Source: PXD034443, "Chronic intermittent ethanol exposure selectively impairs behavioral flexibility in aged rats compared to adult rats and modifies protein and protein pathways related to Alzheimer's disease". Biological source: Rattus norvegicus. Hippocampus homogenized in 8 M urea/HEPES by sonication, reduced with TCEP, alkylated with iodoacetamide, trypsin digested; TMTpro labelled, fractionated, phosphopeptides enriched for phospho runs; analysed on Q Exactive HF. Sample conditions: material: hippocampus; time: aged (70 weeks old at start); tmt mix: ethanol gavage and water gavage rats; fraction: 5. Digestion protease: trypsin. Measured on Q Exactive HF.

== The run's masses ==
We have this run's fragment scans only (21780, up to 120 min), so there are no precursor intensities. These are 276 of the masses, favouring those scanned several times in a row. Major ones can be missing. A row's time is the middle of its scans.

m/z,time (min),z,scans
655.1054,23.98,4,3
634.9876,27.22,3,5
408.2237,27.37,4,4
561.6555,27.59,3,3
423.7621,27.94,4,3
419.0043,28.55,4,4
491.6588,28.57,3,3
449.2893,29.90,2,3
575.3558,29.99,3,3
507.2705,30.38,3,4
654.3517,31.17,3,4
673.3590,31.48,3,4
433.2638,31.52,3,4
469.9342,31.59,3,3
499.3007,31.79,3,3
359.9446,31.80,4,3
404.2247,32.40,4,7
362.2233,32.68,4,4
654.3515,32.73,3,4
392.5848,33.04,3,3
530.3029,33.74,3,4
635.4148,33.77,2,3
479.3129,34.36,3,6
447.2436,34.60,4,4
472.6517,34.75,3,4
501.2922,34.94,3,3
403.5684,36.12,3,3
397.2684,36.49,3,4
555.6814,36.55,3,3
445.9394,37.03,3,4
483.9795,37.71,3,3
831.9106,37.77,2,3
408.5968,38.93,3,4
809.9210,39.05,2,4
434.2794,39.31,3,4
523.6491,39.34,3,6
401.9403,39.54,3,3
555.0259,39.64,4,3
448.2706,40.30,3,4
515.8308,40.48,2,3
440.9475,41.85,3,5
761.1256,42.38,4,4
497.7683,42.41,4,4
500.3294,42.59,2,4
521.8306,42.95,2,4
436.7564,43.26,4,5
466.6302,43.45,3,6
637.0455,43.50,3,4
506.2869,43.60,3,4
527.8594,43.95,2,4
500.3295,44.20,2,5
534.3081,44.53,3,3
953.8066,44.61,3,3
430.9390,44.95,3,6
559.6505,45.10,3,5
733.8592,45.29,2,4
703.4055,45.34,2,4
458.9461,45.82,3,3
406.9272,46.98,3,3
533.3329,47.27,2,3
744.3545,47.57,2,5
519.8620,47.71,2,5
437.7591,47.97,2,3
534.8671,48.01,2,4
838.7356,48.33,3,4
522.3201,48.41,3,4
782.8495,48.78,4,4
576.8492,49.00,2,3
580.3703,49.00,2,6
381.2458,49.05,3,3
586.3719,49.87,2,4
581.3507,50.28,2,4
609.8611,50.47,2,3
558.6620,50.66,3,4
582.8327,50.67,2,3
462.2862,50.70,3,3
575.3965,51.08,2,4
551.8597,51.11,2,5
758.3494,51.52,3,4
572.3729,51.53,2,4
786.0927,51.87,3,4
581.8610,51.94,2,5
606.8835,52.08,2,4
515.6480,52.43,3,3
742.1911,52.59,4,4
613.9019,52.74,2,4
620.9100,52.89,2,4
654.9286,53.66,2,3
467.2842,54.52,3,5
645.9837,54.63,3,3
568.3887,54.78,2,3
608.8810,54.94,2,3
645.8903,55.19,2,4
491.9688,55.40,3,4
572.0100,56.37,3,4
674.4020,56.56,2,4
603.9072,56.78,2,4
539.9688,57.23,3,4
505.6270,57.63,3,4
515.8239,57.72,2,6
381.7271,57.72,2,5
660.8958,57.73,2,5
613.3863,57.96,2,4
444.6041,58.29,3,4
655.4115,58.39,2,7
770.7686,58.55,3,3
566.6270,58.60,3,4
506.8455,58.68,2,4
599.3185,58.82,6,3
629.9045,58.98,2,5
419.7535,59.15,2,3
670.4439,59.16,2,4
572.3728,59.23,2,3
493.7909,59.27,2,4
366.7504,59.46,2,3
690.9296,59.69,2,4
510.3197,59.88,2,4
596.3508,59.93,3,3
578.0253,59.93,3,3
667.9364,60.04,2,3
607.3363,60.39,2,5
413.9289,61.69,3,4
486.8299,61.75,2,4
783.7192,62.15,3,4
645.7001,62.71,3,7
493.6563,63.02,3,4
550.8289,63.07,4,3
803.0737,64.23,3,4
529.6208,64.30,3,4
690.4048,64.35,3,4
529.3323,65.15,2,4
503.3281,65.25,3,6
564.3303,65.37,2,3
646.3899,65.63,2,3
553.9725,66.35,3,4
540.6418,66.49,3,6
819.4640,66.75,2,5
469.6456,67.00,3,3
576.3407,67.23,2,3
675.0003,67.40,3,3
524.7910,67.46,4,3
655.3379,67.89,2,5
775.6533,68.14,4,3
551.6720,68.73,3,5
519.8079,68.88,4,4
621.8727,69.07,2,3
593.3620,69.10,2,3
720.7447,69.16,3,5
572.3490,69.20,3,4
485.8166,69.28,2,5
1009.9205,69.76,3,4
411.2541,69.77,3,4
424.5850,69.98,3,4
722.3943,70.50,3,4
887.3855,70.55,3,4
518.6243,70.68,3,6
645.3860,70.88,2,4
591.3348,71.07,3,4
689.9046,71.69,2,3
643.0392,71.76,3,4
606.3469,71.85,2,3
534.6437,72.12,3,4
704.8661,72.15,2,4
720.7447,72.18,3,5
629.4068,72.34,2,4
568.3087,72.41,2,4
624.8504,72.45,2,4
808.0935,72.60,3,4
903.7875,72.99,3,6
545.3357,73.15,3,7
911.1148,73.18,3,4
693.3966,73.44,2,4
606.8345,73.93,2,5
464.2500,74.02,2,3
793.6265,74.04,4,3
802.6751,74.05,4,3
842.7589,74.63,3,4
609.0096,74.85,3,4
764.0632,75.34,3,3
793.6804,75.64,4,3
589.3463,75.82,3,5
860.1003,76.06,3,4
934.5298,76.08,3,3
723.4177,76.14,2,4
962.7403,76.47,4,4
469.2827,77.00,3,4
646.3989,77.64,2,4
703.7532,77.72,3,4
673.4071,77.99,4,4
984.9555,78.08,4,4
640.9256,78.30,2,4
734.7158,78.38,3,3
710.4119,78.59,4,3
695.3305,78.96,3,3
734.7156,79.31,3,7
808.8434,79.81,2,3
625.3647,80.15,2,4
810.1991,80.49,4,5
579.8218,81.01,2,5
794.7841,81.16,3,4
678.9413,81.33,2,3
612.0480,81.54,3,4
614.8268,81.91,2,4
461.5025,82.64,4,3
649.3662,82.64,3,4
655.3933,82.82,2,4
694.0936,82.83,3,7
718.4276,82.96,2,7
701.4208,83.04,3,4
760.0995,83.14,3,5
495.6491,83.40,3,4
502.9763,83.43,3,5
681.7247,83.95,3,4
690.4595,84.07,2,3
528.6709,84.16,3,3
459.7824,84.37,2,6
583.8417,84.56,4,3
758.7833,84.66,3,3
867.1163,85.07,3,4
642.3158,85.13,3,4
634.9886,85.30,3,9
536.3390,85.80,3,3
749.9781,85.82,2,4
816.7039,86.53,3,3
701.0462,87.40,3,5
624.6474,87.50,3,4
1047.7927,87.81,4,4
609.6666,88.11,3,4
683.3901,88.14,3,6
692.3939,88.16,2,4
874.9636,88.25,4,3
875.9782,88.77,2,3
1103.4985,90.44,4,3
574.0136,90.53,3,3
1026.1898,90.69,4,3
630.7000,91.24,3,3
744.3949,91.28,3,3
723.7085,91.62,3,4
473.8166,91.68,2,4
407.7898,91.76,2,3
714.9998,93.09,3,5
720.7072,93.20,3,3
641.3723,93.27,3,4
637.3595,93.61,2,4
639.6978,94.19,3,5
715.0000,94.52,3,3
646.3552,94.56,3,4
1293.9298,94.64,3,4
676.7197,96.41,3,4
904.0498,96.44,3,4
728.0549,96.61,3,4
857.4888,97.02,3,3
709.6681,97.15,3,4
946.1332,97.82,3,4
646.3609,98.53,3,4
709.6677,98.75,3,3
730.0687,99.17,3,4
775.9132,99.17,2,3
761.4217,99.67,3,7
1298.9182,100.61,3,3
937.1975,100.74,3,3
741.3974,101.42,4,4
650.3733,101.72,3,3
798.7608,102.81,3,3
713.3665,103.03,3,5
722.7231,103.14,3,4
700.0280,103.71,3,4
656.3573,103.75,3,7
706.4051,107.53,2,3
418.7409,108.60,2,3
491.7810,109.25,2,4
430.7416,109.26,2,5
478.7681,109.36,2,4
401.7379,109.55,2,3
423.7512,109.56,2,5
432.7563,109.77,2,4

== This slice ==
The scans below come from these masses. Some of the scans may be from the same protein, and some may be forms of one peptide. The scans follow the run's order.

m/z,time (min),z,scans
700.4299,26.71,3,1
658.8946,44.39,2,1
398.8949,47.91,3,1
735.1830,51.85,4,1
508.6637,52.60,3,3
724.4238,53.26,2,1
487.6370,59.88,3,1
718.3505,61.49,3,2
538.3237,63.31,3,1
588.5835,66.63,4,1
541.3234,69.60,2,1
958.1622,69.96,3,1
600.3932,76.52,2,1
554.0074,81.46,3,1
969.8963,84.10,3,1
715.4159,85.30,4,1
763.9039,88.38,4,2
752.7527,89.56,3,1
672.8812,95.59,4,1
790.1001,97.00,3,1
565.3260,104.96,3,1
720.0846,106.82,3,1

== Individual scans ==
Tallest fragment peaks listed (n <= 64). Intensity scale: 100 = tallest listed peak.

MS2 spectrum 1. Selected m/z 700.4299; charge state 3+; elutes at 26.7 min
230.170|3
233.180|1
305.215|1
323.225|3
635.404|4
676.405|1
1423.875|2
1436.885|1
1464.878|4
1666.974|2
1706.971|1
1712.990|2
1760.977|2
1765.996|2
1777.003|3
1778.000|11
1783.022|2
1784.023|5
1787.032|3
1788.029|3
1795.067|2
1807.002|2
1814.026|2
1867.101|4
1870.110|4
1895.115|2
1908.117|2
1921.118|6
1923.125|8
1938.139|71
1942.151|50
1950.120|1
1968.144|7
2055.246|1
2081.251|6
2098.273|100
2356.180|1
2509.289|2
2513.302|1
Peptide call: [+304.2071]-AGSRPSTAK[+304.2071]PSK[+304.2071] (confidence 0.60)
Protein: Dystonin (Dst, A0A8I5ZQD4), if the peptide is right
Fragment annotation: whole tag at 305.215 | y3 at 635.404 | b4 at 676.405 | y8 at 1423.875 | a9 at 1436.885 | b9 at 1464.878 | y11-NH3 at 1706.971

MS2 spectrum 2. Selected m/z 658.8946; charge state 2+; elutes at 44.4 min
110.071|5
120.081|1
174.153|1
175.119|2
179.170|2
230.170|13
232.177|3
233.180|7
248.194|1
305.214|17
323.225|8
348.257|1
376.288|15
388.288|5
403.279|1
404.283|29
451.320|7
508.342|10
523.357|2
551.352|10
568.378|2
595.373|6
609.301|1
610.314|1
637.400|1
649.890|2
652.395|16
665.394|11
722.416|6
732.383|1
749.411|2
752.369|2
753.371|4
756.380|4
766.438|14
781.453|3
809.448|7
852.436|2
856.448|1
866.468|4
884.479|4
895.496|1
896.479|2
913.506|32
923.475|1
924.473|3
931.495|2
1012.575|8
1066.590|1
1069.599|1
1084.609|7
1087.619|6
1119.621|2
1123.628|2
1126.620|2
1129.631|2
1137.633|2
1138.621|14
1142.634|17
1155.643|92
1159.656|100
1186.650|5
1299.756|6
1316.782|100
Peptide call: [+304.2071]-VFNGSGK[+304.2071] (confidence 0.99)
Protein: V-type proton ATPase subunit B, brain isoform (Atp6v1b2, P62815)
Fragment annotation: imm F at 120.081 | whole tag at 305.214 | a1 at 376.288 | b1 at 404.283 | y1 at 451.320 | y2 at 508.342 | a2 at 523.357 | b2 at 551.352 | y3 at 595.373 | a3 at 637.400 | p-H2O^2 at 649.890 | y4 at 652.395 | b3 at 665.394 | b4 at 722.416 | y5-NH3 at 749.411 | y5 at 766.438 | a5 at 781.453 | b5 at 809.448 | b6 at 866.468 | y6-H2O at 895.496 | y6-NH3 at 896.479 | y6 at 913.506 | p at 1316.782

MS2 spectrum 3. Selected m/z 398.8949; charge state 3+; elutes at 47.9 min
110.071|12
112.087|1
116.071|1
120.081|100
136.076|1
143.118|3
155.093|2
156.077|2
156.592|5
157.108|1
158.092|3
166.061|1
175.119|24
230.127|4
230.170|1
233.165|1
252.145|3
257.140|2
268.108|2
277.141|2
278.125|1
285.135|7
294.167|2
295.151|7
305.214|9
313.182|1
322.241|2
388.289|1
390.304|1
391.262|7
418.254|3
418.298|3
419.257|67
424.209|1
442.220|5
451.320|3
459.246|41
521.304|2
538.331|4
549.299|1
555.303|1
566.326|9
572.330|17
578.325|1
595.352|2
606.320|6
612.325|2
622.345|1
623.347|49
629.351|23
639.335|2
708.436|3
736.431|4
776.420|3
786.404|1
Peptide call: [+304.2071]-NFGLFHR (confidence 0.99)
Protein: Short transient receptor potential channel 4 (Trpc4, O35119)
Fragment annotation: imm H at 110.071 | imm R-NH3 at 112.087 | imm F at 120.081 | y2^2 at 156.592 | y1-H2O at 157.108 | y1-NH3 at 158.092 | y1 at 175.119 | y3^2 at 230.127 | int. FH-CO at 257.140 | int. FH at 285.135 | y2-H2O at 294.167 | y2-NH3 at 295.151 | whole tag at 305.214 | a1 at 391.262 | b1 at 419.257 | y3-NH3 at 442.220 | y3 at 459.246 | a2 at 538.331 | b2-NH3 at 549.299 | y4-NH3 at 555.303 | b2 at 566.326 | y4 at 572.330 | a3 at 595.352 | b3-NH3 at 606.320 | y5-NH3 at 612.325 | b3 at 623.347 | y5 at 629.351 | a4 at 708.436 | b4 at 736.431 | y6 at 776.420

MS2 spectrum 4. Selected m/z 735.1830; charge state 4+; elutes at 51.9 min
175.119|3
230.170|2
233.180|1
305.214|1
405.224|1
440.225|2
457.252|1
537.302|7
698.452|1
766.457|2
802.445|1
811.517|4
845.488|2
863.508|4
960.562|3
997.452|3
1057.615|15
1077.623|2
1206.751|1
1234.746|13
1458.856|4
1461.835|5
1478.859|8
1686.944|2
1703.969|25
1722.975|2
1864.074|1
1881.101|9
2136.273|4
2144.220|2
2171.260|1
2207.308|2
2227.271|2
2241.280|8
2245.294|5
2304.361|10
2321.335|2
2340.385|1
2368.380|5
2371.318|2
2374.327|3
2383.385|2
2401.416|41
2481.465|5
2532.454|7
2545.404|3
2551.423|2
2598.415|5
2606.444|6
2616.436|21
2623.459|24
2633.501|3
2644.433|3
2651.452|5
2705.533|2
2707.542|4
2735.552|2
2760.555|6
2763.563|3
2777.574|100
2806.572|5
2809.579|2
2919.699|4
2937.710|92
Peptide call: [+304.2071]-TMPPAK[+304.2071]PQPPARPPPPVLPANR (confidence 0.99)
Protein: Programmed cell death 6-interacting protein (Pdcd6ip, Q9QZA2)
Fragment annotation: y1 at 175.119 | whole tag at 305.214 | y4-NH3 at 440.225 | y4 at 457.252 | b2 at 537.302 | int. PPAK[+304.2071] at 698.452 | y7 at 766.457 | b5 at 802.445 | y8 at 863.508 | y9 at 960.562 | y10 at 1057.615 | b15-H2O^2 at 1077.623 | a6 at 1206.751 | b6 at 1234.746 | y14-NH3 at 1461.835 | y14 at 1478.859 | y16-NH3 at 1686.944 | y16 at 1703.969 | b12-NH3 at 1864.074 | b12 at 1881.101 | y17 at 2136.273 | y18 at 2207.308 | y19 at 2304.361 | a17 at 2340.385 | b17 at 2368.380 | y20 at 2401.416 | b18 at 2481.465 | y21 at 2532.454 | p at 2937.710

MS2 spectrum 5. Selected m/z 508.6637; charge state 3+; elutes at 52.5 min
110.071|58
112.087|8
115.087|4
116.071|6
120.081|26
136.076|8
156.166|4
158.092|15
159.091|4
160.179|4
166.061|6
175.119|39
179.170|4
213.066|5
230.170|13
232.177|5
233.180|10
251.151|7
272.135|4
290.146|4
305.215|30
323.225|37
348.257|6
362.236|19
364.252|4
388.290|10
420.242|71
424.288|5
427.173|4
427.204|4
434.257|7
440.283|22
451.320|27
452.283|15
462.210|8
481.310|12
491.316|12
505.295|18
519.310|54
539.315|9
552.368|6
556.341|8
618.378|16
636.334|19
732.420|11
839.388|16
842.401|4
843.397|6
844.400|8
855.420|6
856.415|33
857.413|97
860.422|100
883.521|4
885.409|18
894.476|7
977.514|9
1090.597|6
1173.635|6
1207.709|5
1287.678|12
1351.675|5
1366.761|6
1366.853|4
Peptide call: no confident match

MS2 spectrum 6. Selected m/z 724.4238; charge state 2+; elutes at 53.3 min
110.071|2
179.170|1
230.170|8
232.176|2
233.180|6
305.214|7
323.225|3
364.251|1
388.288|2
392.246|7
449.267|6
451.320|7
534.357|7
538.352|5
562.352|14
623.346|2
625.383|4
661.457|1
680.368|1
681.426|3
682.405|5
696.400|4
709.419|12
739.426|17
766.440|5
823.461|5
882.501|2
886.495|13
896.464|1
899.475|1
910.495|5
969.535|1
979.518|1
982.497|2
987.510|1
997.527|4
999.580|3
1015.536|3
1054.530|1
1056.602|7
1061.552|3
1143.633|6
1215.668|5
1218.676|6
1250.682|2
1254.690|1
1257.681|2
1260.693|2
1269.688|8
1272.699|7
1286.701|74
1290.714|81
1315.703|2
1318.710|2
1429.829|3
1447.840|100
Peptide call: [+304.2071]-SGLFGGSSK[+304.2071] (confidence 0.99)
Protein: Alpha-soluble NSF attachment protein (Napa, P54921)
Fragment annotation: whole tag at 305.214 | a1 at 364.251 | b1 at 392.246 | b2 at 449.267 | y1 at 451.320 | a3 at 534.357 | y2 at 538.352 | b3 at 562.352 | y3 at 625.383 | a4 at 681.426 | y4 at 682.405 | b4 at 709.419 | y5 at 739.426 | b5 at 766.440 | b6 at 823.461 | a7 at 882.501 | y6 at 886.495 | b7 at 910.495 | a8 at 969.535 | b8-H2O at 979.518 | b8 at 997.527 | y7 at 999.580 | y8 at 1056.602 | p at 1447.840

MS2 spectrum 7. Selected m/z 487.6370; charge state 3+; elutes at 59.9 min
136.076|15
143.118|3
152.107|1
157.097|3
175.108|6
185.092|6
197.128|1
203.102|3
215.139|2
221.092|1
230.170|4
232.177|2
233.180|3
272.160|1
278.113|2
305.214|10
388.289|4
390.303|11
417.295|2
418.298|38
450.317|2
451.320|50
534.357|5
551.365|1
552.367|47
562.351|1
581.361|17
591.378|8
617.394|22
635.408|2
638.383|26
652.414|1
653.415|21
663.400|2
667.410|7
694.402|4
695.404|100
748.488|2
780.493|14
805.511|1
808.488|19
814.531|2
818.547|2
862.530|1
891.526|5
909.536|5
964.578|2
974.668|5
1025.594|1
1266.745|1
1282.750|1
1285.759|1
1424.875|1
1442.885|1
Peptide call: [+304.2071]-IYGGLTTK[+304.2071] (confidence 0.99)
Protein: Programmed cell death 6-interacting protein (Pdcd6ip, Q9QZA2)
Fragment annotation: imm Y at 136.076 | int. TT-CO at 175.108 | int. TT-H2O at 185.092 | int. LT-H2O at 197.128 | int. TT at 203.102 | int. LT at 215.139 | int. YG at 221.092 | int. GLT at 272.160 | int. YGG at 278.113 | whole tag at 305.214 | a1 at 390.303 | b1 at 418.298 | y1 at 451.320 | y2-H2O at 534.357 | y2 at 552.367 | b2 at 581.361 | y3-H2O at 635.408 | b3 at 638.383 | y3 at 653.415 | a4 at 667.410 | b4 at 695.404 | y4-H2O at 748.488 | a5 at 780.493 | y5-H2O at 805.511 | b5 at 808.488 | y6-H2O at 862.530 | b6-H2O at 891.526 | b6 at 909.536 | y7-H2O at 1025.594

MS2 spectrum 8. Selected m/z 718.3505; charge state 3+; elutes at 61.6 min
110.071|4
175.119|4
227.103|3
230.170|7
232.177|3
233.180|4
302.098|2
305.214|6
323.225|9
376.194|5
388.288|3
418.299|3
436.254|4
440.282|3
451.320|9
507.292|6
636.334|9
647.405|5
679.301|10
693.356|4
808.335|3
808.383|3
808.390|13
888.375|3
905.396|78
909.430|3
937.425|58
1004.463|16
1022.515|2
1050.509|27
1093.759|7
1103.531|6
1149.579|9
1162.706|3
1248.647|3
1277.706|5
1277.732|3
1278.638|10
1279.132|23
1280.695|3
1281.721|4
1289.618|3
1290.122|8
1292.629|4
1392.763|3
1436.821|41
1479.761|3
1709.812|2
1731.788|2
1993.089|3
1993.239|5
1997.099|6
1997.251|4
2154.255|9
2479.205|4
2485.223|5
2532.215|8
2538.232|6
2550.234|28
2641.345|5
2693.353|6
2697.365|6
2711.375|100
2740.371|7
Peptide call: [+304.2071]-MAEGDELVVPETSDNSR (confidence 0.99)
Protein: Serine/threonine-protein kinase MRCK alpha (Cdc42bpa, O54874)
Fragment annotation: y1 at 175.119 | int. EGD at 302.098 | whole tag at 305.214 | y3 at 376.194 | b1 at 436.254 | b2 at 507.292 | b3 at 636.334 | y6 at 679.301 | b4 at 693.356 | y7 at 808.335 | b5 at 808.383 | y8-NH3 at 888.375 | y8 at 905.396 | a6 at 909.430 | b6 at 937.425 | y9 at 1004.463 | a7 at 1022.515 | b7 at 1050.509 | y10 at 1103.531 | b8 at 1149.579 | b9 at 1248.647

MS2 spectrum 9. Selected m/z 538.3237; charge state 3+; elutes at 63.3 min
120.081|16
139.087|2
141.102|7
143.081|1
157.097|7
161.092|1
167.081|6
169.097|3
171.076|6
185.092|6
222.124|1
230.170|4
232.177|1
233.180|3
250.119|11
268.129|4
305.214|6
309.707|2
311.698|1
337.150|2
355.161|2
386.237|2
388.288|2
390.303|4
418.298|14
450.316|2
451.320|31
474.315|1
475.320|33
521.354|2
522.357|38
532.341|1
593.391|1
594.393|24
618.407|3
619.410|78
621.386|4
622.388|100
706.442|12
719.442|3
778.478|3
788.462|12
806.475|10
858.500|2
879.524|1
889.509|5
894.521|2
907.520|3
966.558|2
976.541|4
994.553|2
Peptide call: [+304.2071]-IGFPSTSPAK[+304.2071] (confidence 0.99)
Protein: CAP-Gly domain-containing linker protein 2 (Clip2, O55156)
Fragment annotation: imm F at 120.081 | int. PA-CO at 141.102 | int. PS-CO at 157.097 | int. PS-H2O at 167.081 | int. PA at 169.097 | int. PS at 185.092 | whole tag at 305.214 | a1 at 390.303 | b1 at 418.298 | y1 at 451.320 | b2 at 475.320 | y2 at 522.357 | a3 at 594.393 | y3 at 619.410 | b3 at 622.388 | y4 at 706.442 | b4 at 719.442 | a5 at 778.478 | b5-H2O at 788.462 | b5 at 806.475 | a6 at 879.524 | b6-H2O at 889.509 | y6 at 894.521 | b6 at 907.520 | a7 at 966.558 | b7-H2O at 976.541 | b7 at 994.553

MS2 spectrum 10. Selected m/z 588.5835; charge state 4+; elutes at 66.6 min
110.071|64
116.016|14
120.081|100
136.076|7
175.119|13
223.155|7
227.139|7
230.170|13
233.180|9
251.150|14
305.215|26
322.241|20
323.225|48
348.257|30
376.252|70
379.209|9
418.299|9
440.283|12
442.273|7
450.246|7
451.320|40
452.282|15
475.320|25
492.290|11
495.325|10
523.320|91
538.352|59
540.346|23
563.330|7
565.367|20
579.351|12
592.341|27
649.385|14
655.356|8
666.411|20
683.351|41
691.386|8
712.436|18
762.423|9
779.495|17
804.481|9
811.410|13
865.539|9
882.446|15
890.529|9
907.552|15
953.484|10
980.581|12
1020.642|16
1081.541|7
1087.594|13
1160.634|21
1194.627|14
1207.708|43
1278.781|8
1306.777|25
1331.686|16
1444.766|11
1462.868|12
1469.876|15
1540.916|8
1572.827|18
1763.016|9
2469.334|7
Peptide call: [+304.2071]-AFC[+57.0215]QAAQLHLQLQSK[+304.2071] (confidence 0.99)
Protein: Alpha-soluble NSF attachment protein (Napa, P54921)
Fragment annotation: imm H at 110.071 | imm F at 120.081 | int. LH-CO at 223.155 | int. LH at 251.150 | whole tag at 305.215 | a1 at 348.257 | b1 at 376.252 | int. QLH at 379.209 | int. AQLH at 450.246 | y1 at 451.320 | int. QLHL at 492.290 | a2 at 495.325 | b2 at 523.320 | y2 at 538.352 | y7^2 at 579.351 | y3-NH3 at 649.385 | a3 at 655.356 | y3 at 666.411 | b3 at 683.351 | y4 at 779.495 | b4 at 811.410 | b5 at 882.446 | y5-NH3 at 890.529 | y5 at 907.552 | b6 at 953.484 | y6 at 1020.642 | b7 at 1081.541 | b8 at 1194.627 | b9 at 1331.686 | b10 at 1444.766 | y10 at 1469.876 | y11 at 1540.916 | b11 at 1572.827

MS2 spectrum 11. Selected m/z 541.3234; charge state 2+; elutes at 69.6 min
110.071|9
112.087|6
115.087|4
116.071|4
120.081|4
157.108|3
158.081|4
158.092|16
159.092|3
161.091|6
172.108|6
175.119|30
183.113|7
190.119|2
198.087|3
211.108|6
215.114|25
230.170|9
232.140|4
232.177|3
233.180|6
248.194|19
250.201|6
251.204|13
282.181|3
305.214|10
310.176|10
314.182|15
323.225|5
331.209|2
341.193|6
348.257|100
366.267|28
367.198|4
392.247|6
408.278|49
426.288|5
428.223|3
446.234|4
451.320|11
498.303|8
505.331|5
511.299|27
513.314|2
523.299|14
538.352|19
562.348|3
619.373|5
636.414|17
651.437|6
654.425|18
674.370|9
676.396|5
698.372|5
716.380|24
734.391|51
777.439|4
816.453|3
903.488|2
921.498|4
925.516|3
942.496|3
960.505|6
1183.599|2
Peptide call: no reliable match

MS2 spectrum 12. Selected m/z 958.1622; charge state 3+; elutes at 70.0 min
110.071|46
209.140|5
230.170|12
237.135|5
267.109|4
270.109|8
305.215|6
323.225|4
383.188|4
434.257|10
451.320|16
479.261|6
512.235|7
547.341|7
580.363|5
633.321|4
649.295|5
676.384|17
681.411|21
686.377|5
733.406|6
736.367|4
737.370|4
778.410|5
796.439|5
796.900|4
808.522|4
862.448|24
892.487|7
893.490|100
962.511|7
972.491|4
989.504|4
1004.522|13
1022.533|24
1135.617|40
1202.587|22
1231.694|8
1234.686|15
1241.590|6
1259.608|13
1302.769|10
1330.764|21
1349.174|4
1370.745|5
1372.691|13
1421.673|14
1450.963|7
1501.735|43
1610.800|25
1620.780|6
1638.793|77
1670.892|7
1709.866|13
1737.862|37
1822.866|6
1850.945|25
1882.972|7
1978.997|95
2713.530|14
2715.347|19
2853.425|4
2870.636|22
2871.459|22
Peptide call: [+304.2071]-ELEGEQPDGLEHVLEPDTEK[+304.2071] (confidence 0.99)
Protein: Pro-opiomelanocortin (Pomc, A6HAG4)
Fragment annotation: imm H at 110.071 | int. HV-CO at 209.140 | int. HV at 237.135 | int. EH at 267.109 | int. PDG at 270.109 | whole tag at 305.215 | b1 at 434.257 | y1 at 451.320 | int. LEHV at 479.261 | int. PDGLE at 512.235 | b2 at 547.341 | y2 at 580.363 | int. PDGLEH at 649.295 | b3 at 676.384 | y3 at 681.411 | y9^2 at 686.377 | b4 at 733.406 | y4 at 796.439 | b5 at 862.448 | y5 at 893.490 | b6-H2O at 972.491 | y6-H2O at 1004.522 | y6 at 1022.533 | y7 at 1135.617 | b8 at 1202.587 | y8 at 1234.686 | b9-H2O at 1241.590 | b9 at 1259.608 | b10 at 1372.691 | b11 at 1501.735 | a12 at 1610.800 | b12-H2O at 1620.780 | b12 at 1638.793 | y12 at 1670.892 | a13 at 1709.866 | b13 at 1737.862 | b14 at 1850.945 | y14 at 1882.972

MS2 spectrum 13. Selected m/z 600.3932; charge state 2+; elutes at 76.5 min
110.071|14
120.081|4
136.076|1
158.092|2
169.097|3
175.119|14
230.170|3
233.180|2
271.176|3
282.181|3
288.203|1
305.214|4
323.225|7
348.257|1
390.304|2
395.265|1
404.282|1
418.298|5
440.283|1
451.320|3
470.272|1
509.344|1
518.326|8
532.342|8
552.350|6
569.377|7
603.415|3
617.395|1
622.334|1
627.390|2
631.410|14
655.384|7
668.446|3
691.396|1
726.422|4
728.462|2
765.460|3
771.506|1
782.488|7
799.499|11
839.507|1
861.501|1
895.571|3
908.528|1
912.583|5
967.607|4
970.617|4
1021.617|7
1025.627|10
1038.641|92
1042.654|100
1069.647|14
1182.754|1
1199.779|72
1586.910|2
Peptide call: [+304.2071]-LNVPAILR (confidence 0.99)
Protein: PHD finger protein 14 (Phf14, A0A0G2K7P2)
Fragment annotation: y1-NH3 at 158.092 | y1 at 175.119 | y2-NH3 at 271.176 | int. PAI at 282.181 | y2 at 288.203 | whole tag at 305.214 | a1 at 390.304 | int. PAIL at 395.265 | b1 at 418.298 | b2 at 532.342 | y5-NH3 at 552.350 | y5 at 569.377 | a3 at 603.415 | b3 at 631.410 | y6 at 668.446 | b4 at 728.462 | y7-NH3 at 765.460 | a5 at 771.506 | y7 at 782.488 | b5 at 799.499 | b6 at 912.583 | p at 1199.779

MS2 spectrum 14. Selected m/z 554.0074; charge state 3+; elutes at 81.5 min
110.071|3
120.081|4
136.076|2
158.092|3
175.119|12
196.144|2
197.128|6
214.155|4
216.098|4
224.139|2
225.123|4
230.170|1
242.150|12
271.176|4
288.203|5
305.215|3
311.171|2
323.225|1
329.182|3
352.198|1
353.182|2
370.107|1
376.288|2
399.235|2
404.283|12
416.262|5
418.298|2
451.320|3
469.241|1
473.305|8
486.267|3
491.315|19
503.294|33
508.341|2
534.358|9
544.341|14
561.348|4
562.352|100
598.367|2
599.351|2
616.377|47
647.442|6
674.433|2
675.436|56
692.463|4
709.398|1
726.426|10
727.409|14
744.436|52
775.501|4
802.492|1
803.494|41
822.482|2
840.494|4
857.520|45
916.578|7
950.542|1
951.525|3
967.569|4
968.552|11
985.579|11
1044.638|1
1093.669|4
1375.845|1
Peptide call: [+304.2071]-VSALQLQLSQLR (confidence 0.99)
Protein: RUN and FYVE domain-containing protein 1 (Rufy1, F1LR42)
Fragment annotation: y1-NH3 at 158.092 | y1 at 175.119 | int. LQ-CO at 214.155 | int. SQ at 216.098 | int. LQ at 242.150 | y2-NH3 at 271.176 | y2 at 288.203 | whole tag at 305.215 | int. QLS-H2O at 311.171 | int. QLS at 329.182 | a1 at 376.288 | y3-NH3 at 399.235 | b1 at 404.283 | y3 at 416.262 | b2-H2O at 473.305 | y4-NH3 at 486.267 | b2 at 491.315 | y4 at 503.294 | a3 at 534.358 | b3-H2O at 544.341 | b3 at 562.352 | y5-H2O at 598.367 | y5-NH3 at 599.351 | y5 at 616.377 | a4 at 647.442 | b4 at 675.436 | y6-H2O at 726.426 | y6-NH3 at 727.409 | y6 at 744.436 | a5 at 775.501 | b5 at 803.494 | y7-NH3 at 840.494 | y7 at 857.520 | b6 at 916.578 | y8-H2O at 967.569 | y8-NH3 at 968.552 | y8 at 985.579 | b7 at 1044.638

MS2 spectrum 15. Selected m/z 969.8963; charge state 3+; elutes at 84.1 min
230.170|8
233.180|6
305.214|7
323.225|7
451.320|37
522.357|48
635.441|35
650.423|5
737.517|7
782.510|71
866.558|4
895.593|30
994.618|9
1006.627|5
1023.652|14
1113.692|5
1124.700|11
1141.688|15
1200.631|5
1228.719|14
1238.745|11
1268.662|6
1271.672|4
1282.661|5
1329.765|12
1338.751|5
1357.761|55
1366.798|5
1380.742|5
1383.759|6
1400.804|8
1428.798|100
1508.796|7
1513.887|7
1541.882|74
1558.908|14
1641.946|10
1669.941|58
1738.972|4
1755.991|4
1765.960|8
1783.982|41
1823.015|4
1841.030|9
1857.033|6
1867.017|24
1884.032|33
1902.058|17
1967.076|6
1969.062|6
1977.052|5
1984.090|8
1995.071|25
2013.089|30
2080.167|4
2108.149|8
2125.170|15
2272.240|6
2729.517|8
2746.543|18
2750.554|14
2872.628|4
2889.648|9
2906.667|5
Peptide call: [+304.2071]-K[+304.2071]EQFSEALQNTQIFLAK[+304.2071] (confidence 0.99)
Protein: Dystonin (Dst, A0A8I5ZQD4)
Fragment annotation: whole tag at 305.214 | y1 at 451.320 | y2 at 522.357 | y3 at 635.441 | b1 at 737.517 | y4 at 782.510 | b2 at 866.558 | y5 at 895.593 | b3 at 994.618 | y6-NH3 at 1006.627 | y6 at 1023.652 | a4 at 1113.692 | y7 at 1124.700 | b4 at 1141.688 | b5 at 1228.719 | y8 at 1238.745 | a6 at 1329.765 | b6 at 1357.761 | y9 at 1366.798 | a7 at 1400.804 | b7 at 1428.798 | a8 at 1513.887 | b8 at 1541.882 | a9 at 1641.946 | b9 at 1669.941 | a10 at 1755.991 | b10-H2O at 1765.960 | b10 at 1783.982 | b11-H2O at 1867.017 | b12-H2O at 1995.071 | b12 at 2013.089 | b13-H2O at 2108.149

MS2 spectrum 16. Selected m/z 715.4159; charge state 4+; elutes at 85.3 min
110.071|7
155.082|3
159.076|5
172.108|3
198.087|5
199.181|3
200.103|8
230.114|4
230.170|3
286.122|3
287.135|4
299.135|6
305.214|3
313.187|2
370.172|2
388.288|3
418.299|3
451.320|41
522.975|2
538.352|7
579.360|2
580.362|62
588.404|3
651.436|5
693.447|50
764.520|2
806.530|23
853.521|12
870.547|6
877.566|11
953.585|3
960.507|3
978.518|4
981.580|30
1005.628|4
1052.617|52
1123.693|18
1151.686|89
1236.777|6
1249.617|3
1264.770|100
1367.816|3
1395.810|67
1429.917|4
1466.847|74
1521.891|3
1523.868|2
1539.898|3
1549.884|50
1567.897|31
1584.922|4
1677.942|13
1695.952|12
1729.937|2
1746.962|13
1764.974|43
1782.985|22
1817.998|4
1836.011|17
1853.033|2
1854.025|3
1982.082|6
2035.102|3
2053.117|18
Peptide call: [+304.2071]-IVAQHQAVIMATQSAQALLEK[+304.2071] (confidence 0.99)
Protein: Dystonin (Dst, A0A8I5ZQD4)
Fragment annotation: imm H at 110.071 | int. SA at 159.076 | int. AQ-CO at 172.108 | int. AQ at 200.103 | int. TQ at 230.114 | int. QSA at 287.135 | whole tag at 305.214 | int. QAL at 313.187 | b1 at 418.299 | y1 at 451.320 | y2 at 580.362 | b3 at 588.404 | y3 at 693.447 | y4 at 806.530 | b5 at 853.521 | y5 at 877.566 | a6 at 953.585 | b6 at 981.580 | y6 at 1005.628 | b7 at 1052.617 | a8 at 1123.693 | b8 at 1151.686 | a9 at 1236.777 | b9 at 1264.770 | a10 at 1367.816 | b10 at 1395.810 | b11 at 1466.847 | a12 at 1539.898 | b12-H2O at 1549.884 | b12 at 1567.897 | b13-H2O at 1677.942 | b13 at 1695.952 | b14-H2O at 1764.974 | b14 at 1782.985 | b15-H2O at 1836.011 | b15 at 1854.025 | b16 at 1982.082 | b17-H2O at 2035.102 | b17 at 2053.117

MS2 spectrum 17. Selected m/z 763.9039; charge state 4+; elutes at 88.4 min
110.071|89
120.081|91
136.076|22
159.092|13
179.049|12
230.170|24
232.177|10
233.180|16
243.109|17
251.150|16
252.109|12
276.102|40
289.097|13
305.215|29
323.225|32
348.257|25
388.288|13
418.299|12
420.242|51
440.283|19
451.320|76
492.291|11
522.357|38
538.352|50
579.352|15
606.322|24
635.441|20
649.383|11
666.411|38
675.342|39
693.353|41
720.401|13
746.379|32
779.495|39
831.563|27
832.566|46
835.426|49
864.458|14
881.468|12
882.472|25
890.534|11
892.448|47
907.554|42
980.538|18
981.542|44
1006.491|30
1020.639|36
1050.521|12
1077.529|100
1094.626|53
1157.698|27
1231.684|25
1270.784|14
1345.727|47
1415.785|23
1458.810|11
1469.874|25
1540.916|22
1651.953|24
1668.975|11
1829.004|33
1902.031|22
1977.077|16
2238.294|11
Compared with scan 10, the neutral mass is about 701.28 Da heavier. The peaks in common include scan 10's y2, y3, y4, y5, y6, y7^2, y10 and y11. Shifted by that mass: that scan's b1 to 1077.529 (b8 here).
Peptide call: [+304.2071]-N[+0.9840]WSAAGNAFC[+57.0215]QAAQLHLQLQSK[+304.2071] (confidence 0.99)
Protein: Alpha-soluble NSF attachment protein (Napa, P54921)
Fragment annotation: imm H at 110.071 | imm F at 120.081 | imm W at 159.092 | int. AGN at 243.109 | int. LH at 251.150 | int. C[+57.0215]Q at 289.097 | whole tag at 305.215 | b1 at 420.242 | y1 at 451.320 | int. QLHL at 492.291 | y2 at 538.352 | y7^2 at 579.352 | b2 at 606.322 | y3-NH3 at 649.383 | y3 at 666.411 | b3-H2O at 675.342 | b3 at 693.353 | b4-H2O at 746.379 | y4 at 779.495 | b5 at 835.426 | a6 at 864.458 | y5-NH3 at 890.534 | b6 at 892.448 | y5 at 907.554 | b7 at 1006.491 | y6 at 1020.639 | b8 at 1077.529 | y7 at 1157.698 | y8 at 1270.784 | y10 at 1469.874 | y11 at 1540.916 | y12-NH3 at 1651.953 | y12 at 1668.975 | y13 at 1829.004

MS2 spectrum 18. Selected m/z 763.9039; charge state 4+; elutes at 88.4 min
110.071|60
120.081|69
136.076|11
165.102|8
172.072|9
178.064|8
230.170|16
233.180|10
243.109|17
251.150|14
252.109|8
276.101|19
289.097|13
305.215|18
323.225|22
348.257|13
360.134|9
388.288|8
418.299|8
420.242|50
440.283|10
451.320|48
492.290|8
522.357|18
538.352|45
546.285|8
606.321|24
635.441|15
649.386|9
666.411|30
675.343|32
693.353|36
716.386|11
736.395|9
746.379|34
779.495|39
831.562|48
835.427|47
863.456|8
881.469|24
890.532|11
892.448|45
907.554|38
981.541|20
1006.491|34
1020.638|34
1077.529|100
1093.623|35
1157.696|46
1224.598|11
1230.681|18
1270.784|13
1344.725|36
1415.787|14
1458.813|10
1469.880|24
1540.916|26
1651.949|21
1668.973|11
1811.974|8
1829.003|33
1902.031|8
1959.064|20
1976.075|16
The same precursor as scan 17 and at about the same time. Recurring here: that scan's y5, y6, y7, y8, y10, y11, y12 and y13.
Peptide call: [+304.2071]-N[+0.9840]WSAAGNAFC[+57.0215]QAAQLHLQLQSK[+304.2071] (confidence 0.99)
Protein: Alpha-soluble NSF attachment protein (Napa, P54921)
Fragment annotation: imm H at 110.071 | imm F at 120.081 | int. GN at 172.072 | int. AGN at 243.109 | int. LH at 251.150 | int. C[+57.0215]Q at 289.097 | whole tag at 305.215 | int. C[+57.0215]QA at 360.134 | b1 at 420.242 | y1 at 451.320 | int. QLHL at 492.290 | y2 at 538.352 | b2 at 606.321 | y3-NH3 at 649.386 | y3 at 666.411 | b3-H2O at 675.343 | b3 at 693.353 | b4-H2O at 746.379 | y4 at 779.495 | b5 at 835.427 | y5-NH3 at 890.532 | b6 at 892.448 | y5 at 907.554 | b7 at 1006.491 | y6 at 1020.638 | b8 at 1077.529 | y7 at 1157.696 | b9 at 1224.598 | y8 at 1270.784 | y10 at 1469.880 | y11 at 1540.916 | y12-NH3 at 1651.949 | y12 at 1668.973 | y13-NH3 at 1811.974 | y13 at 1829.003 | y14 at 1976.075

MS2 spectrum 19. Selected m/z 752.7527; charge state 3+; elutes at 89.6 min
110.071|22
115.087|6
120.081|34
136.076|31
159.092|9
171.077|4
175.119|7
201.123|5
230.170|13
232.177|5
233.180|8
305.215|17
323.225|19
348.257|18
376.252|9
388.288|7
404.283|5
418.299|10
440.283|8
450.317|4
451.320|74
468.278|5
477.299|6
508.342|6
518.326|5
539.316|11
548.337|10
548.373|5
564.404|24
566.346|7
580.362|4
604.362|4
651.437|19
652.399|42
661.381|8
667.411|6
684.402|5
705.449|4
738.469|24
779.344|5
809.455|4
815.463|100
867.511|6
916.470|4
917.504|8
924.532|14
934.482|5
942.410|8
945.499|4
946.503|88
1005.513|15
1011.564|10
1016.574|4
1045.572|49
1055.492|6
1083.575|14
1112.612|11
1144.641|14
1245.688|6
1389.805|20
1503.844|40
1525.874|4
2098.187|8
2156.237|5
Peptide call: [+304.2071]-YAIYMVVTSGESSIK[+304.2071] (confidence 0.99)
Protein: Integrin subunit alpha D (Itgam, A0A0G2K4L8)
Fragment annotation: imm Y at 136.076 | int. VT at 201.123 | whole tag at 305.215 | a1 at 440.283 | y1 at 451.320 | b1 at 468.278 | b2 at 539.316 | y2 at 564.404 | y3 at 651.437 | b3 at 652.399 | y4 at 738.469 | b4 at 815.463 | y5 at 867.511 | y6 at 924.532 | b5 at 946.503 | y7 at 1011.564 | b6 at 1045.572 | y8 at 1112.612 | b7 at 1144.641 | b8 at 1245.688

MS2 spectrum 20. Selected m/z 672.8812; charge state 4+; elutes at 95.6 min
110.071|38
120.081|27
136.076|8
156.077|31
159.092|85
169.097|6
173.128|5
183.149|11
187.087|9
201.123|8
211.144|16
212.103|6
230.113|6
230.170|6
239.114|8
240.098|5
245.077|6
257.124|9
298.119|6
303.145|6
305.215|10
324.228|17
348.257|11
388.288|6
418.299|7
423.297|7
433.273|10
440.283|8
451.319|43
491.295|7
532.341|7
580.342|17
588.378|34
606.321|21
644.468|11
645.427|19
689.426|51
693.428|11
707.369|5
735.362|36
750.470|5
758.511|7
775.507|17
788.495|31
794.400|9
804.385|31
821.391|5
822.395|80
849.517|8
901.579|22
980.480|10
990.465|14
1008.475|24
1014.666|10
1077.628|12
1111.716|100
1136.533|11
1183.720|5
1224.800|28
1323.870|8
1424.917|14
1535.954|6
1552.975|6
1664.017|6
Peptide call: [+304.2071]-WDESWQQTVLPLLVTHK[+304.2071] (confidence 0.99)
Protein: Chitobiosyldiphosphodolichol beta-mannosyltransferase (Alg1, D4A5S6)
Fragment annotation: imm H at 110.071 | imm W at 159.092 | int. TV-CO at 173.128 | int. LP-CO at 183.149 | int. TV at 201.123 | int. LP at 211.144 | int. QT-H2O at 212.103 | int. QT at 230.113 | int. TH at 239.114 | int. DE at 245.077 | int. QQ at 257.124 | whole tag at 305.215 | int. LPL at 324.228 | int. VLPL at 423.297 | y1 at 451.319 | b1 at 491.295 | y2 at 588.378 | b2 at 606.321 | y3 at 689.426 | a3 at 707.369 | b3 at 735.362 | y4 at 788.495 | a4 at 794.400 | b4-H2O at 804.385 | b4 at 822.395 | y5 at 901.579 | a5 at 980.480 | b5-H2O at 990.465 | b5 at 1008.475 | y6 at 1014.666 | y7 at 1111.716 | b6 at 1136.533 | y8 at 1224.800 | y9 at 1323.870 | y10 at 1424.917 | y11-NH3 at 1535.954 | y11 at 1552.975 | y12-NH3 at 1664.017

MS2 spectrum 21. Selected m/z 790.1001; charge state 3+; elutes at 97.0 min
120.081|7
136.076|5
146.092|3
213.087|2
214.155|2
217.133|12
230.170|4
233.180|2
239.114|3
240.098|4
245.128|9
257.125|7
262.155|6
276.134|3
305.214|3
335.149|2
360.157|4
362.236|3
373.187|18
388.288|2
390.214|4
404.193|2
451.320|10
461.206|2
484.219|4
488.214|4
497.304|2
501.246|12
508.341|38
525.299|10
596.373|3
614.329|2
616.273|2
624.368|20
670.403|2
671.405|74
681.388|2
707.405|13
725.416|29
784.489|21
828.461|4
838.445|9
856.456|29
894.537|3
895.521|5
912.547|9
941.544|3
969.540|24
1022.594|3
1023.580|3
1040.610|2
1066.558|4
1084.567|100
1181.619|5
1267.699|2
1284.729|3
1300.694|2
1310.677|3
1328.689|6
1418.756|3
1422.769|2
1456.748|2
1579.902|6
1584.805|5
Peptide call: [+304.2071]-GYVTMLDPFQQIYGK[+304.2071] (confidence 0.99)
Protein: High affinity choline transporter 1 (Slc5a7, Q9JMD7)
Fragment annotation: imm F at 120.081 | imm Y at 136.076 | int. DP at 213.087 | int. PF-CO at 217.133 | int. PF at 245.128 | int. QQ at 257.125 | int. FQ at 276.134 | whole tag at 305.214 | int. MLD at 360.157 | b1 at 362.236 | int. PFQ at 373.187 | int. FQQ at 404.193 | y1 at 451.320 | int. TMLD at 461.206 | int. DPFQ at 488.214 | a2 at 497.304 | int. PFQQ at 501.246 | y2 at 508.341 | b2 at 525.299 | a3 at 596.373 | int. PFQQI at 614.329 | b3 at 624.368 | y3 at 671.405 | b4-H2O at 707.405 | b4 at 725.416 | y4 at 784.489 | a5 at 828.461 | b5-H2O at 838.445 | b5 at 856.456 | y5-NH3 at 895.521 | y5 at 912.547 | a6 at 941.544 | b6 at 969.540 | y6-NH3 at 1023.580 | y6 at 1040.610 | b7-H2O at 1066.558 | b7 at 1084.567 | b8 at 1181.619 | y8-NH3 at 1267.699 | y8 at 1284.729 | a9 at 1300.694 | b9-H2O at 1310.677 | b9 at 1328.689 | b10 at 1456.748 | b11 at 1584.805

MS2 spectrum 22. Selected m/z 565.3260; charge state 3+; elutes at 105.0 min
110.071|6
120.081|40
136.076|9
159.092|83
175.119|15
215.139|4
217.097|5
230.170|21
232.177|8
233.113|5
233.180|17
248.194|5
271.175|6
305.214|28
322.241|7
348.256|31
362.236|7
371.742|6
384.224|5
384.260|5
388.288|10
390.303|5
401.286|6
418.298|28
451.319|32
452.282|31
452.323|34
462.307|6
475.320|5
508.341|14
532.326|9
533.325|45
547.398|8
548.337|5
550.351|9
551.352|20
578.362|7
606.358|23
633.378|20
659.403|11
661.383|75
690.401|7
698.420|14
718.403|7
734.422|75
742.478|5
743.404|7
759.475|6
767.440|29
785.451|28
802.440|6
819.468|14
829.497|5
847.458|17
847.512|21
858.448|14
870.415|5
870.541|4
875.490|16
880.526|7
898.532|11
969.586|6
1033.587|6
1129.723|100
Peptide call: [+304.2071]-LDQWLTTMLLR (confidence 0.99)
Protein: Alpha-soluble NSF attachment protein (Napa, P54921) (or a close relative)
Fragment annotation: imm W at 159.092 | y1 at 175.119 | y2-NH3 at 271.175 | whole tag at 305.214 | y3-NH3 at 384.260 | a1 at 390.303 | y3 at 401.286 | b1 at 418.298 | y4 at 532.326 | b2 at 533.325 | y5 at 633.378 | b3 at 661.383 | y6 at 734.422 | a4 at 819.468 | y7-H2O at 829.497 | b4 at 847.458 | y7 at 847.512 | y8 at 1033.587

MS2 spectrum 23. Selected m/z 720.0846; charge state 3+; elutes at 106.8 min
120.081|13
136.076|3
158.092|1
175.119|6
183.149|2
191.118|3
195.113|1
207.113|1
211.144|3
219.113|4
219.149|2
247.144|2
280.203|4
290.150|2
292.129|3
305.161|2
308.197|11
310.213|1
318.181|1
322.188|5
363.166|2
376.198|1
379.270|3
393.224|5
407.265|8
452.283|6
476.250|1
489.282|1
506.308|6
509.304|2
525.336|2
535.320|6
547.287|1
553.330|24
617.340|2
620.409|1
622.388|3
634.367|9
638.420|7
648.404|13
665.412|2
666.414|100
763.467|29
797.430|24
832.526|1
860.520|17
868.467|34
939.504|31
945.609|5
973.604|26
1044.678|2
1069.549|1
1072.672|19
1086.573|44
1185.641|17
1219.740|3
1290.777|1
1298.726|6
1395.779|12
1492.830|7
Peptide call: [+304.2071]-FTLPPLVFAAYQLAFR (confidence 0.99)
Protein: Vacuolar protein sorting-associated protein 35 (Vps35, A0A8I6AI89)
Fragment annotation: imm F at 120.081 | imm Y at 136.076 | y1-NH3 at 158.092 | y1 at 175.119 | int. LP-CO at 183.149 | int. FA-CO at 191.118 | int. PP at 195.113 | int. LP at 211.144 | int. FA at 219.113 | int. VF-CO at 219.149 | int. VF at 247.144 | int. FAA at 290.150 | int. YQ at 292.129 | y2-NH3 at 305.161 | int. LPP at 308.197 | int. PLV at 310.213 | int. VFA at 318.181 | y2 at 322.188 | int. AYQ at 363.166 | y3-NH3 at 376.198 | y3 at 393.224 | int. PPLV at 407.265 | b1 at 452.283 | int. AYQL at 476.250 | y4-NH3 at 489.282 | y4 at 506.308 | a2 at 525.336 | b2-H2O at 535.320 | b2 at 553.330 | y5-NH3 at 617.340 | y5 at 634.367 | a3 at 638.420 | b3-H2O at 648.404 | b3 at 666.414 | b4 at 763.467 | y6 at 797.430 | a5 at 832.526 | b5 at 860.520 | y7 at 868.467 | y8 at 939.504 | a6 at 945.609 | b6 at 973.604 | a7 at 1044.678 | y9-NH3 at 1069.549 | b7 at 1072.672 | y9 at 1086.573 | y10 at 1185.641 | b8 at 1219.740 | b9 at 1290.777 | y11 at 1298.726 | y12 at 1395.779 | y13 at 1492.830

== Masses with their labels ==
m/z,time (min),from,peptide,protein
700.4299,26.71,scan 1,[+304.2071]-AGSRPSTAK[+304.2071]PSK[+304.2071] (uncertain),"Dst, if the peptide is right"
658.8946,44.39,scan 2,[+304.2071]-VFNGSGK[+304.2071],Atp6v1b2
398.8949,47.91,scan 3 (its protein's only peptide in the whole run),[+304.2071]-NFGLFHR,Trpc4 (rests on one peptide)
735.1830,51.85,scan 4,[+304.2071]-TMPPAK[+304.2071]PQPPARPPPPVLPANR,Pdcd6ip
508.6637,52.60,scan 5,unassigned,-
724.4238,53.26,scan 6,[+304.2071]-SGLFGGSSK[+304.2071],Napa
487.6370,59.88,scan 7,[+304.2071]-IYGGLTTK[+304.2071],Pdcd6ip
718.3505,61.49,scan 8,[+304.2071]-MAEGDELVVPETSDNSR,Cdc42bpa
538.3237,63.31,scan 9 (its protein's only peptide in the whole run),[+304.2071]-IGFPSTSPAK[+304.2071],Clip2 (rests on one peptide)
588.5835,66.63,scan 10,[+304.2071]-AFC[+57.0215]QAAQLHLQLQSK[+304.2071],Napa
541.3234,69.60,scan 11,unassigned,-
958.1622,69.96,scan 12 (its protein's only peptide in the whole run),[+304.2071]-ELEGEQPDGLEHVLEPDTEK[+304.2071],Pomc (rests on one peptide)
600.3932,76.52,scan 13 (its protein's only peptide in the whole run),[+304.2071]-LNVPAILR,Phf14 (rests on one peptide)
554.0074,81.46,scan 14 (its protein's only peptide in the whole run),[+304.2071]-VSALQLQLSQLR,Rufy1 (rests on one peptide)
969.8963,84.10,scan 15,[+304.2071]-K[+304.2071]EQFSEALQNTQIFLAK[+304.2071],Dst
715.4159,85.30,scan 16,[+304.2071]-IVAQHQAVIMATQSAQALLEK[+304.2071],Dst
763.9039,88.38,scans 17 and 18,[+304.2071]-N[+0.9840]WSAAGNAFC[+57.0215]QAAQLHLQLQSK[+304.2071],Napa
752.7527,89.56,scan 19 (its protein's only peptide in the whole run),[+304.2071]-YAIYMVVTSGESSIK[+304.2071],Itgam (rests on one peptide)
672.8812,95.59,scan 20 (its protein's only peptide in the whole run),[+304.2071]-WDESWQQTVLPLLVTHK[+304.2071],Alg1 (rests on one peptide)
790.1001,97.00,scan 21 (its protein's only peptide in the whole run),[+304.2071]-GYVTMLDPFQQIYGK[+304.2071],Slc5a7 (rests on one peptide)
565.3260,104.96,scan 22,[+304.2071]-LDQWLTTMLLR,Napa (or a close relative)
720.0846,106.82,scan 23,[+304.2071]-FTLPPLVFAAYQLAFR,Vps35

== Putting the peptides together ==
- Scans 4 and 7: 2 peptides of Programmed cell death 6-interacting protein (Pdcd6ip, Q9QZA2). These scans cover residues 612-619 and 750-771 of its 873 residues.
- Scans 6, 10, 17, 18 and 22: 4 peptides of Alpha-soluble NSF attachment protein (Napa, P54921). These scans cover residues 29-37, 57-78 and 272-282 of its 295 residues. 1 of the peptides could also come from a close relative.
- Scans 15 and 16: 2 peptides of Dystonin (Dst, A0A8I5ZQD4). These scans cover residues 1662-1678 and 3948-3968 of its 7701 residues. Scan 1 may belong here too.